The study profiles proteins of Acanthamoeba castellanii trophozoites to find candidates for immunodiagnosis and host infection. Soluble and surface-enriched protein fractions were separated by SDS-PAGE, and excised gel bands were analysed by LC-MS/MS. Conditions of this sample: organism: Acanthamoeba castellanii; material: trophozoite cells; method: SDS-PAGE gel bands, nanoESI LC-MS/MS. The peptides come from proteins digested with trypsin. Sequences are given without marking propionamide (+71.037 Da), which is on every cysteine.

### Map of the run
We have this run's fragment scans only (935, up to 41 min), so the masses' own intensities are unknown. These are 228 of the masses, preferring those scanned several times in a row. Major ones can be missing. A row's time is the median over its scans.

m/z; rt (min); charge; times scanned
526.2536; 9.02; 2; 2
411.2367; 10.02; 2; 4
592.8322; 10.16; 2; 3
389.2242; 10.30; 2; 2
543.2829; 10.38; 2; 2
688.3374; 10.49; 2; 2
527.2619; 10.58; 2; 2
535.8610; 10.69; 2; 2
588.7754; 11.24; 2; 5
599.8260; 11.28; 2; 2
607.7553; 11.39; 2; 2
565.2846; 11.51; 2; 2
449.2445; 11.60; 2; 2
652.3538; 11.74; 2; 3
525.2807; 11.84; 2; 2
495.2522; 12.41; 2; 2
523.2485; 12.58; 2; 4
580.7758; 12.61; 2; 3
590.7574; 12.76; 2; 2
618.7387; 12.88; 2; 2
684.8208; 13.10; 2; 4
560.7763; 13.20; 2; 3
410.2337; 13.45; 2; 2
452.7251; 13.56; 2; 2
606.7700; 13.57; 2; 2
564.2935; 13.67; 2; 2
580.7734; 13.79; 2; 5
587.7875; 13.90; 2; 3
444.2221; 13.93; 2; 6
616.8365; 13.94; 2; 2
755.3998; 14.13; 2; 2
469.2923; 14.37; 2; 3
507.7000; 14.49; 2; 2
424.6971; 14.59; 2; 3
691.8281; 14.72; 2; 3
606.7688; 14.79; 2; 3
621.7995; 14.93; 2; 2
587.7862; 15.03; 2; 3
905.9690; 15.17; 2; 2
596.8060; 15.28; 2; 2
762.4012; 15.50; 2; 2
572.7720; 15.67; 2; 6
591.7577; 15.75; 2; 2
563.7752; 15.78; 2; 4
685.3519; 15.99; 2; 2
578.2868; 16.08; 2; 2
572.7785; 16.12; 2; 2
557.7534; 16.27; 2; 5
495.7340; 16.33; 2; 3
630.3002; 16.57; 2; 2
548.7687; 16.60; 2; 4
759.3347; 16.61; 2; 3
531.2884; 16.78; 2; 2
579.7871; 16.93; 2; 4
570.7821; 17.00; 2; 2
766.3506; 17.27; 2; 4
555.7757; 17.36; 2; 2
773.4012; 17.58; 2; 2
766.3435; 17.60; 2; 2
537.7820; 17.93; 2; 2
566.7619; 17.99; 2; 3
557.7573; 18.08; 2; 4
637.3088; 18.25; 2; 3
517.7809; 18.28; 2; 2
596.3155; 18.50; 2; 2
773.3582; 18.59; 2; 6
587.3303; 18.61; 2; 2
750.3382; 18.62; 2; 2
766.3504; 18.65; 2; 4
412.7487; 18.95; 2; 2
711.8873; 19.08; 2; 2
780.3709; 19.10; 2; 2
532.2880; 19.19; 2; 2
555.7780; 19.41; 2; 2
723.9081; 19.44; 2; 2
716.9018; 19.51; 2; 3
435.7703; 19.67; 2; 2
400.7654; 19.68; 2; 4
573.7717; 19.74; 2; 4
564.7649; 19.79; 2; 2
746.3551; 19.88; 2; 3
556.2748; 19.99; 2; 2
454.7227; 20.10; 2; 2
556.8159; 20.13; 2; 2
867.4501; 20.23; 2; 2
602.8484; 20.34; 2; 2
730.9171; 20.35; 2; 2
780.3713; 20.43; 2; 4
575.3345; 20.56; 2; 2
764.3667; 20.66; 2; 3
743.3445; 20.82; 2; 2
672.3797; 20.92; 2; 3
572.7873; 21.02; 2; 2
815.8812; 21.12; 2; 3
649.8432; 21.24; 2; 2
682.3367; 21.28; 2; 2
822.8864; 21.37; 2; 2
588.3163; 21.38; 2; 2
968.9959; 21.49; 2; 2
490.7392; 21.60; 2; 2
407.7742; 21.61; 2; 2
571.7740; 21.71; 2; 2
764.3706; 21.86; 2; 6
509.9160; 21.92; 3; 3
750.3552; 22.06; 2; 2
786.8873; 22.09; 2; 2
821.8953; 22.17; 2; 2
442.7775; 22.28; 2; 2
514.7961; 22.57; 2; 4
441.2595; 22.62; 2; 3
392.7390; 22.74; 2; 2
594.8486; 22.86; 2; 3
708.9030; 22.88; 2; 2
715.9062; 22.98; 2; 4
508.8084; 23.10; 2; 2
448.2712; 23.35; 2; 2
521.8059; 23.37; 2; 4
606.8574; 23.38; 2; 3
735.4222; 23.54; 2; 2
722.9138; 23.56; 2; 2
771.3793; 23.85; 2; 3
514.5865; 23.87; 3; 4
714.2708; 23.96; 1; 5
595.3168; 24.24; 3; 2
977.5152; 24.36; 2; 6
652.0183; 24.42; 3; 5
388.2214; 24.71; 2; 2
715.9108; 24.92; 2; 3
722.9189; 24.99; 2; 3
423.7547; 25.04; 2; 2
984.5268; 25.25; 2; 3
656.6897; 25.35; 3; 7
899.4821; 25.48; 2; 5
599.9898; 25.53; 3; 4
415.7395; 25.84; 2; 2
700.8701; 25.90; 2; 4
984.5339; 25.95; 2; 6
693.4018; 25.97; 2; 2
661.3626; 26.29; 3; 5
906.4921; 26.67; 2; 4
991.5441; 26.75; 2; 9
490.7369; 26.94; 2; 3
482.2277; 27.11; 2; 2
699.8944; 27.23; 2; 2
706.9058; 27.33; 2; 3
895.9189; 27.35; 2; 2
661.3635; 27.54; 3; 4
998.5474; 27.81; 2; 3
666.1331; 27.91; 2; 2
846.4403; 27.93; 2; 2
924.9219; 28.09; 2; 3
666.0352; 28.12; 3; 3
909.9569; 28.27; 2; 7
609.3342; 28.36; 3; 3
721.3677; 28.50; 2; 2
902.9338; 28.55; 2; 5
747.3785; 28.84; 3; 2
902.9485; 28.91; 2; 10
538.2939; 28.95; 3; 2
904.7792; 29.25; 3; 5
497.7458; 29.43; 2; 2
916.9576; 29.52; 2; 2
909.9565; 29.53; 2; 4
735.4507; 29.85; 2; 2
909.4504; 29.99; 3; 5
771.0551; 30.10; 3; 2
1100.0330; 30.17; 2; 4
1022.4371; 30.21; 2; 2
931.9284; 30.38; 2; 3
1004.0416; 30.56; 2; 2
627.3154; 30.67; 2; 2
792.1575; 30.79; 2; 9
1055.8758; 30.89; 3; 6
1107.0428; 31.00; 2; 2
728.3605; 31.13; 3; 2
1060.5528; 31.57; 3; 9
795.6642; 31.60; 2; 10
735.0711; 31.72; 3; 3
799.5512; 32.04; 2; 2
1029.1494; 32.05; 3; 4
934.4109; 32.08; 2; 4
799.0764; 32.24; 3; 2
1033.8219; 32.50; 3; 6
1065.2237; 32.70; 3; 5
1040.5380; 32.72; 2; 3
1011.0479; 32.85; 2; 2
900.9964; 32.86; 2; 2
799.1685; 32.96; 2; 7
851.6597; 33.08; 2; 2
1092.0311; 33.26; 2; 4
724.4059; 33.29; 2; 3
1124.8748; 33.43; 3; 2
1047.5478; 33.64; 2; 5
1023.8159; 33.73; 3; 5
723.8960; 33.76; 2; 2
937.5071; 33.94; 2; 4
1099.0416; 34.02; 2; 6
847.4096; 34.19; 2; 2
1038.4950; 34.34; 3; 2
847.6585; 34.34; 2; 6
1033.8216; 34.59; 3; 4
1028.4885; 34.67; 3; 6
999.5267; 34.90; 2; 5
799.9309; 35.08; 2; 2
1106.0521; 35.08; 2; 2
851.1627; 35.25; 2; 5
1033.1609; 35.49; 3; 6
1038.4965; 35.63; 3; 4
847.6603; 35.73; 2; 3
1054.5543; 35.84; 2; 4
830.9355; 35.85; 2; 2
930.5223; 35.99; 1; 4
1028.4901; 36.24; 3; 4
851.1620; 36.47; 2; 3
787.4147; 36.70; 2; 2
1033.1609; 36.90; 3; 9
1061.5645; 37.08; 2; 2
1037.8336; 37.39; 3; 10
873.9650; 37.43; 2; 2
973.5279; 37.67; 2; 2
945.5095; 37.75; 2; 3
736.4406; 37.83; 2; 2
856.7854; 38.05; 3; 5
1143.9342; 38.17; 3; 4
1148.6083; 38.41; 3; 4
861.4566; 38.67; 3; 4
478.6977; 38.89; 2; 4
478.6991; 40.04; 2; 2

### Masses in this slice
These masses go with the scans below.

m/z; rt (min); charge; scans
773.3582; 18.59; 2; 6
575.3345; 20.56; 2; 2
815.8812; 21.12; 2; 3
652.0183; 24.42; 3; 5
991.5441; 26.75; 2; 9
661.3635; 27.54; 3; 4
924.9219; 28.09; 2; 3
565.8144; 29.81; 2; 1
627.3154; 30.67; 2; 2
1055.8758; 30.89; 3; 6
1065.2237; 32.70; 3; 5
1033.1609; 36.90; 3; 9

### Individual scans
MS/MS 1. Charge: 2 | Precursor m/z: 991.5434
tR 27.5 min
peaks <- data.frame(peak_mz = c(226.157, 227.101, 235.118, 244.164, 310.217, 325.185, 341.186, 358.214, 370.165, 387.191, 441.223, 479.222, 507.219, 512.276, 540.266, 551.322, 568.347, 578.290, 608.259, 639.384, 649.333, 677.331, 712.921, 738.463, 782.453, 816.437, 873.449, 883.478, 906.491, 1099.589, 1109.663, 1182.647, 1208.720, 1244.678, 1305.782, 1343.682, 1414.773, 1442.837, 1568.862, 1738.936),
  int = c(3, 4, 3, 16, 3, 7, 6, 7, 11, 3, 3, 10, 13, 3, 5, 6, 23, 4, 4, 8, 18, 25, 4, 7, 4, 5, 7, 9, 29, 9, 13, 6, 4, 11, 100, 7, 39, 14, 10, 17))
Call: VAPEE[Methyl]HPVLLTE[Methyl]APLNPK
Certainty: 40%
Could also be: VAPE[Methyl]EHPVLLTE[Methyl]APLNPK (35%); VAPE[Methyl]EHPVILTE[Methyl]APLNPK (15%)
Peak assignments (first sequence):
244.164: y2 +PK
358.214: y3 +N
568.347: y5 +PL
639.384: y6 +A
782.453: y7 +E[Methyl]
883.478: y8 +T
1109.663: y10 +LL
1208.720: y11 +V
1305.782: y12 +P
1442.837: y13 +H
906.491: y16(2+) +PEE[Methyl]
540.266: b5
677.331: b6 +H
873.449: b8 +PV
1099.589: b10 +LL
1343.682: b12 +TE[Methyl]
1414.773: b13 +A
1738.936: b16 +PLN
226.157: y2-H2O
341.186: y3-NH3
551.322: y5-NH3
712.921: y13-H2O(2+)
1568.862: y14-NH3
1182.647: b11-H2O
512.276: a5
649.333: a6
227.101: internal-PE
235.118: internal-HP
310.217: internal-PVL
325.185: internal-PLN
370.165: internal-PEE[Methyl]
507.219: internal-PEE[Methyl]H

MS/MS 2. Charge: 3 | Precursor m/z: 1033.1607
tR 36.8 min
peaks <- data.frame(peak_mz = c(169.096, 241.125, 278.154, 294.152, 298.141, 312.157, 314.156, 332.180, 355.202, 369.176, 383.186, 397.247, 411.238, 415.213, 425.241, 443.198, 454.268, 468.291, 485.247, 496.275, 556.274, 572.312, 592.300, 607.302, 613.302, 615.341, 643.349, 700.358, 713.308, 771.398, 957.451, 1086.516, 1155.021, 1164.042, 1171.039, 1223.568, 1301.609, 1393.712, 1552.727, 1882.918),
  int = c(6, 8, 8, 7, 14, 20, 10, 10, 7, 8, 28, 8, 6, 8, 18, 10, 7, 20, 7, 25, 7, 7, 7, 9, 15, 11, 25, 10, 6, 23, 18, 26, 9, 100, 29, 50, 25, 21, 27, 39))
Call: APE[Methyl]ALFQPSFLGME[Methyl]SAGIHETTYNSIMK
Certainty: 40%
Could also be: none
Peak assignments:
278.154: y2 +MK
592.300: y5 +NSI
957.451: y8 +TTY
1086.516: y9 +E
1223.568: y10 +H
1393.712: y12 +GI
1882.918: y17
1164.042: y21(2+)
1301.609: y23(2+) +FQ
169.096: b2 +AP
312.157: b3 +E[Methyl]
383.186: b4 +A
496.275: b5 +L
643.349: b6 +F
771.398: b7 +Q
369.176: y6-H2O(2+)
1155.021: y21-H2O(2+)
294.152: b3-H2O
355.202: a4
615.341: a6
425.241: internal-PE[Methyl]AL
572.312: internal-PE[Methyl]ALF
700.358: internal-PE[Methyl]ALFQ

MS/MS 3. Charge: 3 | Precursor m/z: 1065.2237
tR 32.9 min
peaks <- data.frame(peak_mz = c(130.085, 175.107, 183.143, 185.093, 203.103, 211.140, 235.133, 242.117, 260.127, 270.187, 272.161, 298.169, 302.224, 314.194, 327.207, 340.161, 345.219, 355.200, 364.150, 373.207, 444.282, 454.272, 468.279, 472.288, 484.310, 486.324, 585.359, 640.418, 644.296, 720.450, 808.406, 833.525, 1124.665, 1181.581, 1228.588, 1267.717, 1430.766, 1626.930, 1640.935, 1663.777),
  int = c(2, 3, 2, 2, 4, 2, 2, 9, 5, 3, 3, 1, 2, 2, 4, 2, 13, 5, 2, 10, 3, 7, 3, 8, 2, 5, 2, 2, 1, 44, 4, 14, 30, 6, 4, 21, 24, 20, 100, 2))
Call: TTGIVLDSGDGVTHTVPIYE[Methyl]GYALPHAILR[Methyl]
Certainty: 40%
Could also be: none
Peak assignments:
302.224: y2 +LR[Methyl]
486.324: y4 +AI
720.450: y6 +PH
833.525: y7 +L
1124.665: y10 +GYA
1267.717: y11 +E[Methyl]
1430.766: y12 +Y
1640.935: y14 +PI
203.103: b2 +TT
260.127: b3 +G
373.207: b4 +I
472.288: b5 +V
585.359: b6 +L
444.282: y8-NH3(2+)
185.093: b2-H2O
242.117: b3-H2O
355.200: b4-H2O
454.272: b5-H2O
1228.588: b24-H2O(2+)
175.107: a2
345.219: a4
270.187: internal-GIV
272.161: internal-TGI
340.161: internal-THT
364.150: internal-YE[Methyl]G

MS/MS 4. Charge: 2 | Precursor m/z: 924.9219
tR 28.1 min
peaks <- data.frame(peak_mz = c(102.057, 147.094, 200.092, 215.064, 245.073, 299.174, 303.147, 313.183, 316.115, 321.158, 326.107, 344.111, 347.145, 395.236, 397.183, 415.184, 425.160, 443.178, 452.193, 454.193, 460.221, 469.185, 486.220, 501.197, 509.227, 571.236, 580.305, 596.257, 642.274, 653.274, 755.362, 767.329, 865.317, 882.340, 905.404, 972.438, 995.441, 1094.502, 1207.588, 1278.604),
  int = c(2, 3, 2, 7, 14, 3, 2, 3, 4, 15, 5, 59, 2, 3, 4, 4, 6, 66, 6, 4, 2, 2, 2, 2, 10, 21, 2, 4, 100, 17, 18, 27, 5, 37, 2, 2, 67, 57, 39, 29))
Call: [Acetyl]-GDEVQALVIDNGSGMCK
Certainty: 99%
Could also be: none
Peak assignments:
321.158: y2 +CK
452.193: y3 +M
509.227: y4 +G
596.257: y5 +S
653.274: y6 +G
767.329: y7 +N
882.340: y8 +D
995.441: y9 +I
1094.502: y10 +V
1207.588: y11 +L
1278.604: y12 +A
215.064: b2 +[Acetyl]-GD
344.111: b3 +E
443.178: b4 +V
571.236: b5 +Q
642.274: b6 +A
755.362: b7 +L
303.147: y2-H2O
865.317: y8-NH3
326.107: b3-H2O
425.160: b4-H2O
316.115: a3
415.184: a4
245.073: internal-DE
299.174: internal-VQA
313.183: internal-QAL
102.057: E immonium

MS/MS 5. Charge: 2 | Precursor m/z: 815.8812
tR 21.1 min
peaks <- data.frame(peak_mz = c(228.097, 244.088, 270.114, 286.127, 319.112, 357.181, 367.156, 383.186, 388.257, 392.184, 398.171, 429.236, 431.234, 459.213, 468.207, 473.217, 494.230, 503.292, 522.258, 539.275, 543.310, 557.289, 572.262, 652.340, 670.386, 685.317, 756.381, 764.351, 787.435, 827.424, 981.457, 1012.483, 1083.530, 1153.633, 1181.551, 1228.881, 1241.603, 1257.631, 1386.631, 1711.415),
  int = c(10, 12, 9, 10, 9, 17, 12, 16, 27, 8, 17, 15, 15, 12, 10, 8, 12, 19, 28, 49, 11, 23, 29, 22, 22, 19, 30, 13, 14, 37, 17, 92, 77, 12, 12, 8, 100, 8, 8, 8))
Call: GSSSAASAANAAIEHMR
Certainty: 90%
Could also be: none
Peak assignments:
572.262: y4
756.381: y6 +AI
827.424: y7 +A
1012.483: y9 +AN
1083.530: y10 +A
1241.603: y12 +AS

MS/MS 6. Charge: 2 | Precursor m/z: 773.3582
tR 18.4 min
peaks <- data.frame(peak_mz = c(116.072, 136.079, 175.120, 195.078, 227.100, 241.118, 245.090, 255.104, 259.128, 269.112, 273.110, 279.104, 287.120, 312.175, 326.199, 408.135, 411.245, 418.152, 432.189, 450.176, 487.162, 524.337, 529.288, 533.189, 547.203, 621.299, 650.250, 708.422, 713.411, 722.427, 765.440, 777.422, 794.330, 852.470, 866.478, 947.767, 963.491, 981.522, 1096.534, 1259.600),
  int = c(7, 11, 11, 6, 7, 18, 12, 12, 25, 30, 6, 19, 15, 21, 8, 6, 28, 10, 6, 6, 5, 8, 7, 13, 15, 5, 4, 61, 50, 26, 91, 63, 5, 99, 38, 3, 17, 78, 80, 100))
Call: E[Methyl]E[Methyl]YDESGPSIVHR
Certainty: 90%
Could also be: none
Peak assignments:
175.120: y1 +R
312.175: y2 +H
411.245: y3 +V
524.337: y4 +I
708.422: y6 +PS
765.440: y7 +G
852.470: y8 +S
981.522: y9 +E
1096.534: y10 +D
1259.600: y11 +Y
287.120: b2 +E[Methyl]E[Methyl]
450.176: b3 +Y
963.491: y9-H2O
621.299: y11-H2O(2+)
269.112: b2-H2O
432.189: b3-H2O
547.203: b4-H2O
116.072: a1
259.128: a2
408.135: internal-YDE

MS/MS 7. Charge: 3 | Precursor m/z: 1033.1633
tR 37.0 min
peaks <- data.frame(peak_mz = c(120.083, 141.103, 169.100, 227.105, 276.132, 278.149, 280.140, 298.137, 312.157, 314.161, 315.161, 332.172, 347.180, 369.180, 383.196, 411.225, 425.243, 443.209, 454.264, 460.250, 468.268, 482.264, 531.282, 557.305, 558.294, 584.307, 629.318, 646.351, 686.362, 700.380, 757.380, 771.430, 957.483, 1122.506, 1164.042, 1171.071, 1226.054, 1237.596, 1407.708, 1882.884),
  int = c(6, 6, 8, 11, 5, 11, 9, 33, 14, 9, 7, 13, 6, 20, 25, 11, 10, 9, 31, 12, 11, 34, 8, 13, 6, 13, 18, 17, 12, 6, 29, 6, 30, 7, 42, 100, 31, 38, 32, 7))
Call: APEALFQPSFLGME[Methyl]SAGIHE[Methyl]TTYNSIMK
Certainty: 25%
Could also be: none
Peak assignments:
278.149: y2 +MK
957.483: y8
1237.596: y10 +HE[Methyl]
1407.708: y12 +GI
1122.506: y20(2+)
1171.071: y21(2+) +P
169.100: b2 +AP
298.137: b3 +E
369.180: b4 +A
482.264: b5 +L
629.318: b6 +F
757.380: b7 +Q
460.250: y4-H2O
1226.054: y22-H2O(2+)
280.140: b3-H2O
141.103: a2
454.264: a5
227.105: internal-PE
276.132: internal-FQ
411.225: internal-PEAL
558.294: internal-PEALF
686.362: internal-PEALFQ
120.083: F immonium

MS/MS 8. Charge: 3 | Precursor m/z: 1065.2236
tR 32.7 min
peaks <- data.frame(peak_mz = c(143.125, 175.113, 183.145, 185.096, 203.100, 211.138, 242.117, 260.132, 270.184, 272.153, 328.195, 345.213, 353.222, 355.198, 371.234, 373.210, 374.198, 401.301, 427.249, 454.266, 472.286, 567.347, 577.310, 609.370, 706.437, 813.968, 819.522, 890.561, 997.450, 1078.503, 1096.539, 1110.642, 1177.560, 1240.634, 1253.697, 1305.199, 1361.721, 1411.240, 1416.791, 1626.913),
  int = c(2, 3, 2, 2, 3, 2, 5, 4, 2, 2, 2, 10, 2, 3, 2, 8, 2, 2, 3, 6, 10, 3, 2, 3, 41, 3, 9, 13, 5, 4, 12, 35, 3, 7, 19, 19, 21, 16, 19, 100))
Call: unknown

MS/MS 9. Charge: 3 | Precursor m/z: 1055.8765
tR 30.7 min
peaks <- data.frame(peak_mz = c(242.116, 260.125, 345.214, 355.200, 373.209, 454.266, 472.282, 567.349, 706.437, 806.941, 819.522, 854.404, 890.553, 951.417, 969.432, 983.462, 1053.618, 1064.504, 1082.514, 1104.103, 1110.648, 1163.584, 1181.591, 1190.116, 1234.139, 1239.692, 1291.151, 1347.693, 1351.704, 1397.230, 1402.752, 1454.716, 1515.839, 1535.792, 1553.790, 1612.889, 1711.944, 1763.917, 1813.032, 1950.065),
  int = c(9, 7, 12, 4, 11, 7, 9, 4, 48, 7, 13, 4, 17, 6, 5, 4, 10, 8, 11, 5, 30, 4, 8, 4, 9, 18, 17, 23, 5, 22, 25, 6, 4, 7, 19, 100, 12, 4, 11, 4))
Call: TTGIVLDSGDGVTHTVPIYEGYALPHAILR
Certainty: 99%
Could also be: none
Peak assignments:
706.437: y6
819.522: y7 +L
890.553: y8 +A
1053.618: y9 +Y
1110.648: y10 +G
1239.692: y11 +E
1402.752: y12 +Y
1515.839: y13 +I
1612.889: y14 +P
806.941: y14(2+)
1711.944: y15 +V
1813.032: y16 +T
1950.065: y17 +H
1104.103: y20(2+) +GVT
1190.116: y22(2+) +GD
1291.151: y24(2+) +DS
1397.230: y26(2+) +VL
260.125: b3 +TTG
373.209: b4 +I
472.282: b5 +V
1454.716: b15
1553.790: b16 +V
1763.917: b18 +PI
1347.693: b26(2+)
345.214: y6-NH3(2+)
242.116: b3-H2O
355.200: b4-H2O
454.266: b5-H2O
567.349: b6-H2O
1535.792: b16-H2O

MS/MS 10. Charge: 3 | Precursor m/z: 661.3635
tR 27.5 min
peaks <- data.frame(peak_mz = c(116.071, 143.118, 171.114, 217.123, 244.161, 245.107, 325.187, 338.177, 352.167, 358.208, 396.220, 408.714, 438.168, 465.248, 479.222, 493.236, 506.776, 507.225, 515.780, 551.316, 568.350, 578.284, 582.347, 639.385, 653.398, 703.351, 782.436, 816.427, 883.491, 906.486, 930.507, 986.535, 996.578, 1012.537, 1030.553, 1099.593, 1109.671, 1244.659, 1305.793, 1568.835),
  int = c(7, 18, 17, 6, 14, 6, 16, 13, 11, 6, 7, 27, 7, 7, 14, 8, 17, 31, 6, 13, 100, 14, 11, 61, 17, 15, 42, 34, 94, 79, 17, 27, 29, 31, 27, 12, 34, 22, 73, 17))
Call: VAPEE[Methyl]HPVLLTE[Methyl]APLNPK
Certainty: 35%
Could also be: VAPE[Methyl]EHPVLLTE[Methyl]APLNPK (35%); VAPEE[Methyl]HPVILTE[Methyl]APLNPK (15%)
Peak assignments (first sequence):
244.161: y2 +PK
358.208: y3 +N
568.350: y5 +PL
639.385: y6 +A
782.436: y7 +E[Methyl]
883.491: y8 +T
996.578: y9 +L
1109.671: y10 +L
1305.793: y12 +PV
653.398: y12(2+)
906.486: y16(2+)
171.114: b2 +VA
986.535: b9
1099.593: b10 +L
551.316: y5-NH3
1568.835: y14-NH3
143.118: a2
325.187: internal-PLN
396.220: internal-APLN
507.225: internal-PEE[Methyl]H
703.351: internal-PEE[Methyl]HPV

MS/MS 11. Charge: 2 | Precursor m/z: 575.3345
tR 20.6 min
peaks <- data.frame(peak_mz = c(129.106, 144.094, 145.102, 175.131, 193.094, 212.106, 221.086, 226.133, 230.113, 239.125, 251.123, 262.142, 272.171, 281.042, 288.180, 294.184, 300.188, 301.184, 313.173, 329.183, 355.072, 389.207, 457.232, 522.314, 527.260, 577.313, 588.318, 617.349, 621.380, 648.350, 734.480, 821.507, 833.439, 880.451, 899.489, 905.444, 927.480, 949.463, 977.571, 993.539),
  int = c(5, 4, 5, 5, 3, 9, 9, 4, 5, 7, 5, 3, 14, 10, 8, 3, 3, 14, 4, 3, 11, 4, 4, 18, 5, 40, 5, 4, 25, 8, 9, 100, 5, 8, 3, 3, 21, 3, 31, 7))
Call: ATGVSLVIHPR
Certainty: 99%
Could also be: none
Peak assignments:
272.171: y2 +PR
522.314: y4 +IH
621.380: y5 +V
734.480: y6 +L
821.507: y7 +S
977.571: y9 +GV
230.113: b3 +ATG
329.183: b4 +V
212.106: b3-H2O
301.184: a4
300.188: internal-VSL

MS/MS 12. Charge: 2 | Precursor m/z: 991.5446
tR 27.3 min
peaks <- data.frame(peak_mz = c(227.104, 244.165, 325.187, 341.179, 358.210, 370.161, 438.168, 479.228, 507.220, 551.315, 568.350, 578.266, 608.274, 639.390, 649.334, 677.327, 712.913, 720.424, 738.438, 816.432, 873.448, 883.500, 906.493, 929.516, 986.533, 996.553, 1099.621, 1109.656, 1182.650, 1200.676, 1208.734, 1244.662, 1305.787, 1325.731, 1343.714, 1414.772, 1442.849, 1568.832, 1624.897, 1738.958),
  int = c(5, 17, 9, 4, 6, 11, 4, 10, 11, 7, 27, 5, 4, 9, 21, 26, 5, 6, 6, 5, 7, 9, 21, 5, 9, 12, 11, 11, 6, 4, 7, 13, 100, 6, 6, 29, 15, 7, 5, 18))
Call: VAPEE[Methyl]HPVLLTE[Methyl]APLNPK
Certainty: 35%
Could also be: VAPE[Methyl]EHPVLLTE[Methyl]APLNPK (35%); VAPEE[Methyl]HPVILTE[Methyl]APLNPK (15%)
Peak assignments (first sequence):
244.165: y2 +PK
358.210: y3 +N
568.350: y5 +PL
639.390: y6 +A
883.500: y8 +TE[Methyl]
996.553: y9 +L
1109.656: y10 +L
1208.734: y11 +V
1305.787: y12 +P
1442.849: y13 +H
906.493: y16(2+) +PEE[Methyl]
677.327: b6
873.448: b8 +PV
986.533: b9 +L
1099.621: b10 +L
1200.676: b11 +T
1343.714: b12 +E[Methyl]
1414.772: b13 +A
1624.897: b15 +PL
1738.958: b16 +N
341.179: y3-NH3
551.315: y5-NH3
712.913: y13-H2O(2+)
1182.650: b11-H2O
1325.731: b12-H2O
649.334: a6
227.104: internal-PE
325.187: internal-PLN
370.161: internal-PEE[Methyl]
507.220: internal-PEE[Methyl]H

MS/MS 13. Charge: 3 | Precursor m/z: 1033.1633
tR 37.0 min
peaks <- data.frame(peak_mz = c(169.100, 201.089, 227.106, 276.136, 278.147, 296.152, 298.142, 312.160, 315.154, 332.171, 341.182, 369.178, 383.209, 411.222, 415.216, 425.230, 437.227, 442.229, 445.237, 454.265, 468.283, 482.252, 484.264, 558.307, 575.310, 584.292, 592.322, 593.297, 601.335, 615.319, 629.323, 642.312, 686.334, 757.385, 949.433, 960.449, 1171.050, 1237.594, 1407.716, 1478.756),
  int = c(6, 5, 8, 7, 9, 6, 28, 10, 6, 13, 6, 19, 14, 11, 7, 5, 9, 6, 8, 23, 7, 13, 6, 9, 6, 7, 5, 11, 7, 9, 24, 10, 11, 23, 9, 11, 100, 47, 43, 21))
Call: APEALFQPSFLGME[Methyl]SAGIHE[Methyl]TTYNSIMK
Certainty: 35%
Could also be: none
Peak assignments:
278.147: y2 +MK
592.322: y5 +NSI
1237.594: y10
1407.716: y12 +GI
1478.756: y13 +A
1171.050: y21(2+)
169.100: b2 +AP
298.142: b3 +E
369.178: b4 +A
482.252: b5 +L
629.323: b6 +F
757.385: b7 +Q
341.182: a4
454.265: a5
601.335: a6
201.089: internal-EA
227.106: internal-PE
276.136: internal-FQ
411.222: internal-PEAL

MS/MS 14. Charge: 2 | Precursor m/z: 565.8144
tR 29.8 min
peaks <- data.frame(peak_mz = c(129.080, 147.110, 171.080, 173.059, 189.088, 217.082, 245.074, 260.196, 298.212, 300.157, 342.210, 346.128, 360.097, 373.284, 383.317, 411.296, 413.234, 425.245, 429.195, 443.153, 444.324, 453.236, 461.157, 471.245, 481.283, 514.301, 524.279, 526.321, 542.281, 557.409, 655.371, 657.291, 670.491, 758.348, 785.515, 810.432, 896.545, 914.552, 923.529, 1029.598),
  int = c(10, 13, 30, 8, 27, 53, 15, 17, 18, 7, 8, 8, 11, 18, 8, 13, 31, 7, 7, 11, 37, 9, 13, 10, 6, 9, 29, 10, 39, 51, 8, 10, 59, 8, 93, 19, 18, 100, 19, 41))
Call: TDEDLLAIIK
Certainty: 99%
Could also be: none
Peak assignments:
147.110: y1 +K
260.196: y2 +I
373.284: y3 +I
444.324: y4 +A
557.409: y5 +L
670.491: y6 +L
785.515: y7 +D
914.552: y8 +E
1029.598: y9 +D
217.082: b2 +TD
346.128: b3 +E
461.157: b4 +D
758.348: b7 +LLA
896.545: y8-H2O
443.153: b4-H2O
189.088: a2
298.212: internal-LLA
342.210: internal-DLL
411.296: internal-LLAI
471.245: internal-EDLL

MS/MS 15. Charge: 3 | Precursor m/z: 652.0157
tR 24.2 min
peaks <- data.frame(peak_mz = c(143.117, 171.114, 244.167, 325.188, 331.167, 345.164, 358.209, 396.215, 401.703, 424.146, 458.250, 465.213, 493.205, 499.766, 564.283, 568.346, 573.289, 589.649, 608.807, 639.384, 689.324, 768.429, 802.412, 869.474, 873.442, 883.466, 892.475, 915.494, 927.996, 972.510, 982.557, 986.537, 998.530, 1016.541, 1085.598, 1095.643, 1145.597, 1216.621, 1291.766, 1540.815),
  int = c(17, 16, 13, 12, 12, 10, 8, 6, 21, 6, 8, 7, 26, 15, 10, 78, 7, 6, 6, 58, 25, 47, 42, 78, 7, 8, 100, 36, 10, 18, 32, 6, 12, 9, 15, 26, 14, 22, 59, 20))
Call: VAPEEHPVLLTEAPLNPK
Certainty: 99%
Could also be: none
Peak assignments:
244.167: y2 +PK
358.209: y3 +N
568.346: y5 +PL
639.384: y6 +A
768.429: y7 +E
869.474: y8 +T
982.557: y9 +L
1095.643: y10 +L
1291.766: y12 +PV
892.475: y16(2+)
927.996: y17(2+) +A
171.114: b2 +VA
972.510: b9
1085.598: b10 +L
883.466: y16-H2O(2+)
143.117: a2
325.188: internal-PLN
493.205: internal-PEEH
689.324: internal-PEEHPV

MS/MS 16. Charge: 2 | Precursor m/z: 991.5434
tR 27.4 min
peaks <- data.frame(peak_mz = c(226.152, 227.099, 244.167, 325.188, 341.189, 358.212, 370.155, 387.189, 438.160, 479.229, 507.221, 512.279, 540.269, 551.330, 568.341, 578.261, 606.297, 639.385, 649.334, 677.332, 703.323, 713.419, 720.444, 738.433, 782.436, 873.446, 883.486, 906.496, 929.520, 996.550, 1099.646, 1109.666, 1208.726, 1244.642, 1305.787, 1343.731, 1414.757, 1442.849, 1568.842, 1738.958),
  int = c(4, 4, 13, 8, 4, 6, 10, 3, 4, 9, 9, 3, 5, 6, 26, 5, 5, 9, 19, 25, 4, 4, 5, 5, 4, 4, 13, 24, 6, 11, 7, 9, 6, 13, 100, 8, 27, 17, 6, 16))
Call: VAPEE[Methyl]HPVLLTE[Methyl]APLNPK
Certainty: 35%
Could also be: VAPE[Methyl]EHPVLLTE[Methyl]APLNPK (35%); VAPEE[Methyl]HPVILTE[Methyl]APLNPK (15%)
Peak assignments (first sequence):
244.167: y2 +PK
358.212: y3 +N
568.341: y5 +PL
639.385: y6 +A
782.436: y7 +E[Methyl]
883.486: y8 +T
996.550: y9 +L
1109.666: y10 +L
1208.726: y11 +V
1305.787: y12 +P
1442.849: y13 +H
906.496: y16(2+) +PEE[Methyl]
540.269: b5
677.332: b6 +H
873.446: b8 +PV
1099.646: b10 +LL
1343.731: b12 +TE[Methyl]
1414.757: b13 +A
1738.958: b16 +PLN
226.152: y2-H2O
341.189: y3-NH3
551.330: y5-NH3
713.419: y13-NH3(2+)
1568.842: y14-NH3
512.279: a5
649.334: a6
325.188: internal-PLN
507.221: internal-PEE[Methyl]H

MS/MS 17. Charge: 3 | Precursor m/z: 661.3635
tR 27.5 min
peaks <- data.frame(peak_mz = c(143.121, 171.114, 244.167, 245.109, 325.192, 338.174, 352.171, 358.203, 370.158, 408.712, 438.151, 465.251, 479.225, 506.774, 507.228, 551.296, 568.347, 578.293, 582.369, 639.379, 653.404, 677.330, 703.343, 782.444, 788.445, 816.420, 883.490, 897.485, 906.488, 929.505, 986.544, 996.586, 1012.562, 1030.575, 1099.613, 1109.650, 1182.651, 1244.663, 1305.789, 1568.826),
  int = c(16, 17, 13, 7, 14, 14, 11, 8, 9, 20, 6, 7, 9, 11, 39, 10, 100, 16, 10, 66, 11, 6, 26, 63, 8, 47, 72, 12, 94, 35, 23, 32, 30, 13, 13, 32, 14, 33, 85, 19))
Call: VAPE[Methyl]EHPVLLTE[Methyl]APLNPK
Certainty: 35%
Could also be: VAPEE[Methyl]HPVLLTE[Methyl]APLNPK (35%); VAPE[Methyl]EHPVILTE[Methyl]APLNPK (15%)
Peak assignments (first sequence):
244.167: y2 +PK
358.203: y3 +N
568.347: y5 +PL
639.379: y6 +A
782.444: y7 +E[Methyl]
883.490: y8 +T
996.586: y9 +L
1109.650: y10 +L
1305.789: y12 +PV
653.404: y12(2+)
906.488: y16(2+)
171.114: b2 +VA
677.330: b6
986.544: b9 +PVL
1099.613: b10 +L
897.485: y16-H2O(2+)
1182.651: b11-H2O
143.121: a2
245.109: internal-TE[Methyl]
325.192: internal-PLN
370.158: internal-PE[Methyl]E
507.228: internal-PE[Methyl]EH
703.343: internal-PE[Methyl]EHPV

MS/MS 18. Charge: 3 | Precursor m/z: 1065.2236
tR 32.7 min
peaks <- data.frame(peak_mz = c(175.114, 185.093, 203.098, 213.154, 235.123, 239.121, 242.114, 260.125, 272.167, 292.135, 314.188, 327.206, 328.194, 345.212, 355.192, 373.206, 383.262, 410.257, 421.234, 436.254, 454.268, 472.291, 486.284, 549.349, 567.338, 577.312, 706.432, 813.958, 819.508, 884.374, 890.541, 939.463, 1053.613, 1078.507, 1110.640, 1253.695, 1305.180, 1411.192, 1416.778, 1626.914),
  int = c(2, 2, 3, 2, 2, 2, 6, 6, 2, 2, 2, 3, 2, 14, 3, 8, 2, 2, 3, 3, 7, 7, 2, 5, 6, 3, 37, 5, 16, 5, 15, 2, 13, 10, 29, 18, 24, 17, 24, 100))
Call: no confident match

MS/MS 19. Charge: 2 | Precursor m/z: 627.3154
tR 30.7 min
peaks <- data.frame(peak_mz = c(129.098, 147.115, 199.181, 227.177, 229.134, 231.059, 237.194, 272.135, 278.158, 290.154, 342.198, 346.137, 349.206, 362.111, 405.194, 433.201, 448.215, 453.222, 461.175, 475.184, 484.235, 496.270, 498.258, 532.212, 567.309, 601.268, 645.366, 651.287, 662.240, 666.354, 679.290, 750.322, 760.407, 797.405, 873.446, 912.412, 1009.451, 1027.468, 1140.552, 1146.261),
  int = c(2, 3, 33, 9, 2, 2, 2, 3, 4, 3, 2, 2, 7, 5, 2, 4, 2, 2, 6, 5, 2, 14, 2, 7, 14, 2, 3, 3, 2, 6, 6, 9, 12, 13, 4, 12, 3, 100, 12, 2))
Call: LIDDMVAFAMK
Certainty: 99%
Could also be: none
Peak assignments:
147.115: y1 +K
278.158: y2 +M
349.206: y3 +A
496.270: y4 +F
567.309: y5 +A
666.354: y6 +V
797.405: y7 +M
912.412: y8 +D
1027.468: y9 +D
1140.552: y10 +I
227.177: b2 +LI
342.198: b3 +D
448.215: y8-NH3(2+)
1009.451: y9-H2O
199.181: a2
231.059: internal-DD
290.154: internal-AFA
362.111: internal-DDM
461.175: internal-DDMV
475.184: internal-IDDM

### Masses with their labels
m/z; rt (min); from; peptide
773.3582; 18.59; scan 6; E[Methyl]E[Methyl]YDESGPSIVHR
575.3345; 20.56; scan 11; ATGVSLVIHPR
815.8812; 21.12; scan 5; GSSSAASAANAAIEHMR
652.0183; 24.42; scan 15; VAPEEHPVLLTEAPLNPK
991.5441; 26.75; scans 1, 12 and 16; VAPEE[Methyl]HPVLLTE[Methyl]APLNPK (site uncertain)
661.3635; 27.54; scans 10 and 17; VAPEE[Methyl]HPVLLTE[Methyl]APLNPK (site uncertain)
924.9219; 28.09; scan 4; [Acetyl]-GDEVQALVIDNGSGMCK
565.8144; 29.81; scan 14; TDEDLLAIIK
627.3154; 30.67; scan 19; LIDDMVAFAMK
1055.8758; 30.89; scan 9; TTGIVLDSGDGVTHTVPIYEGYALPHAILR
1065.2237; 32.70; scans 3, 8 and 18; TTGIVLDSGDGVTHTVPIYE[Methyl]GYALPHAILR[Methyl] (only a guess)
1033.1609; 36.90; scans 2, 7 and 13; APE[Methyl]ALFQPSFLGME[Methyl]SAGIHETTYNSIMK (only a guess)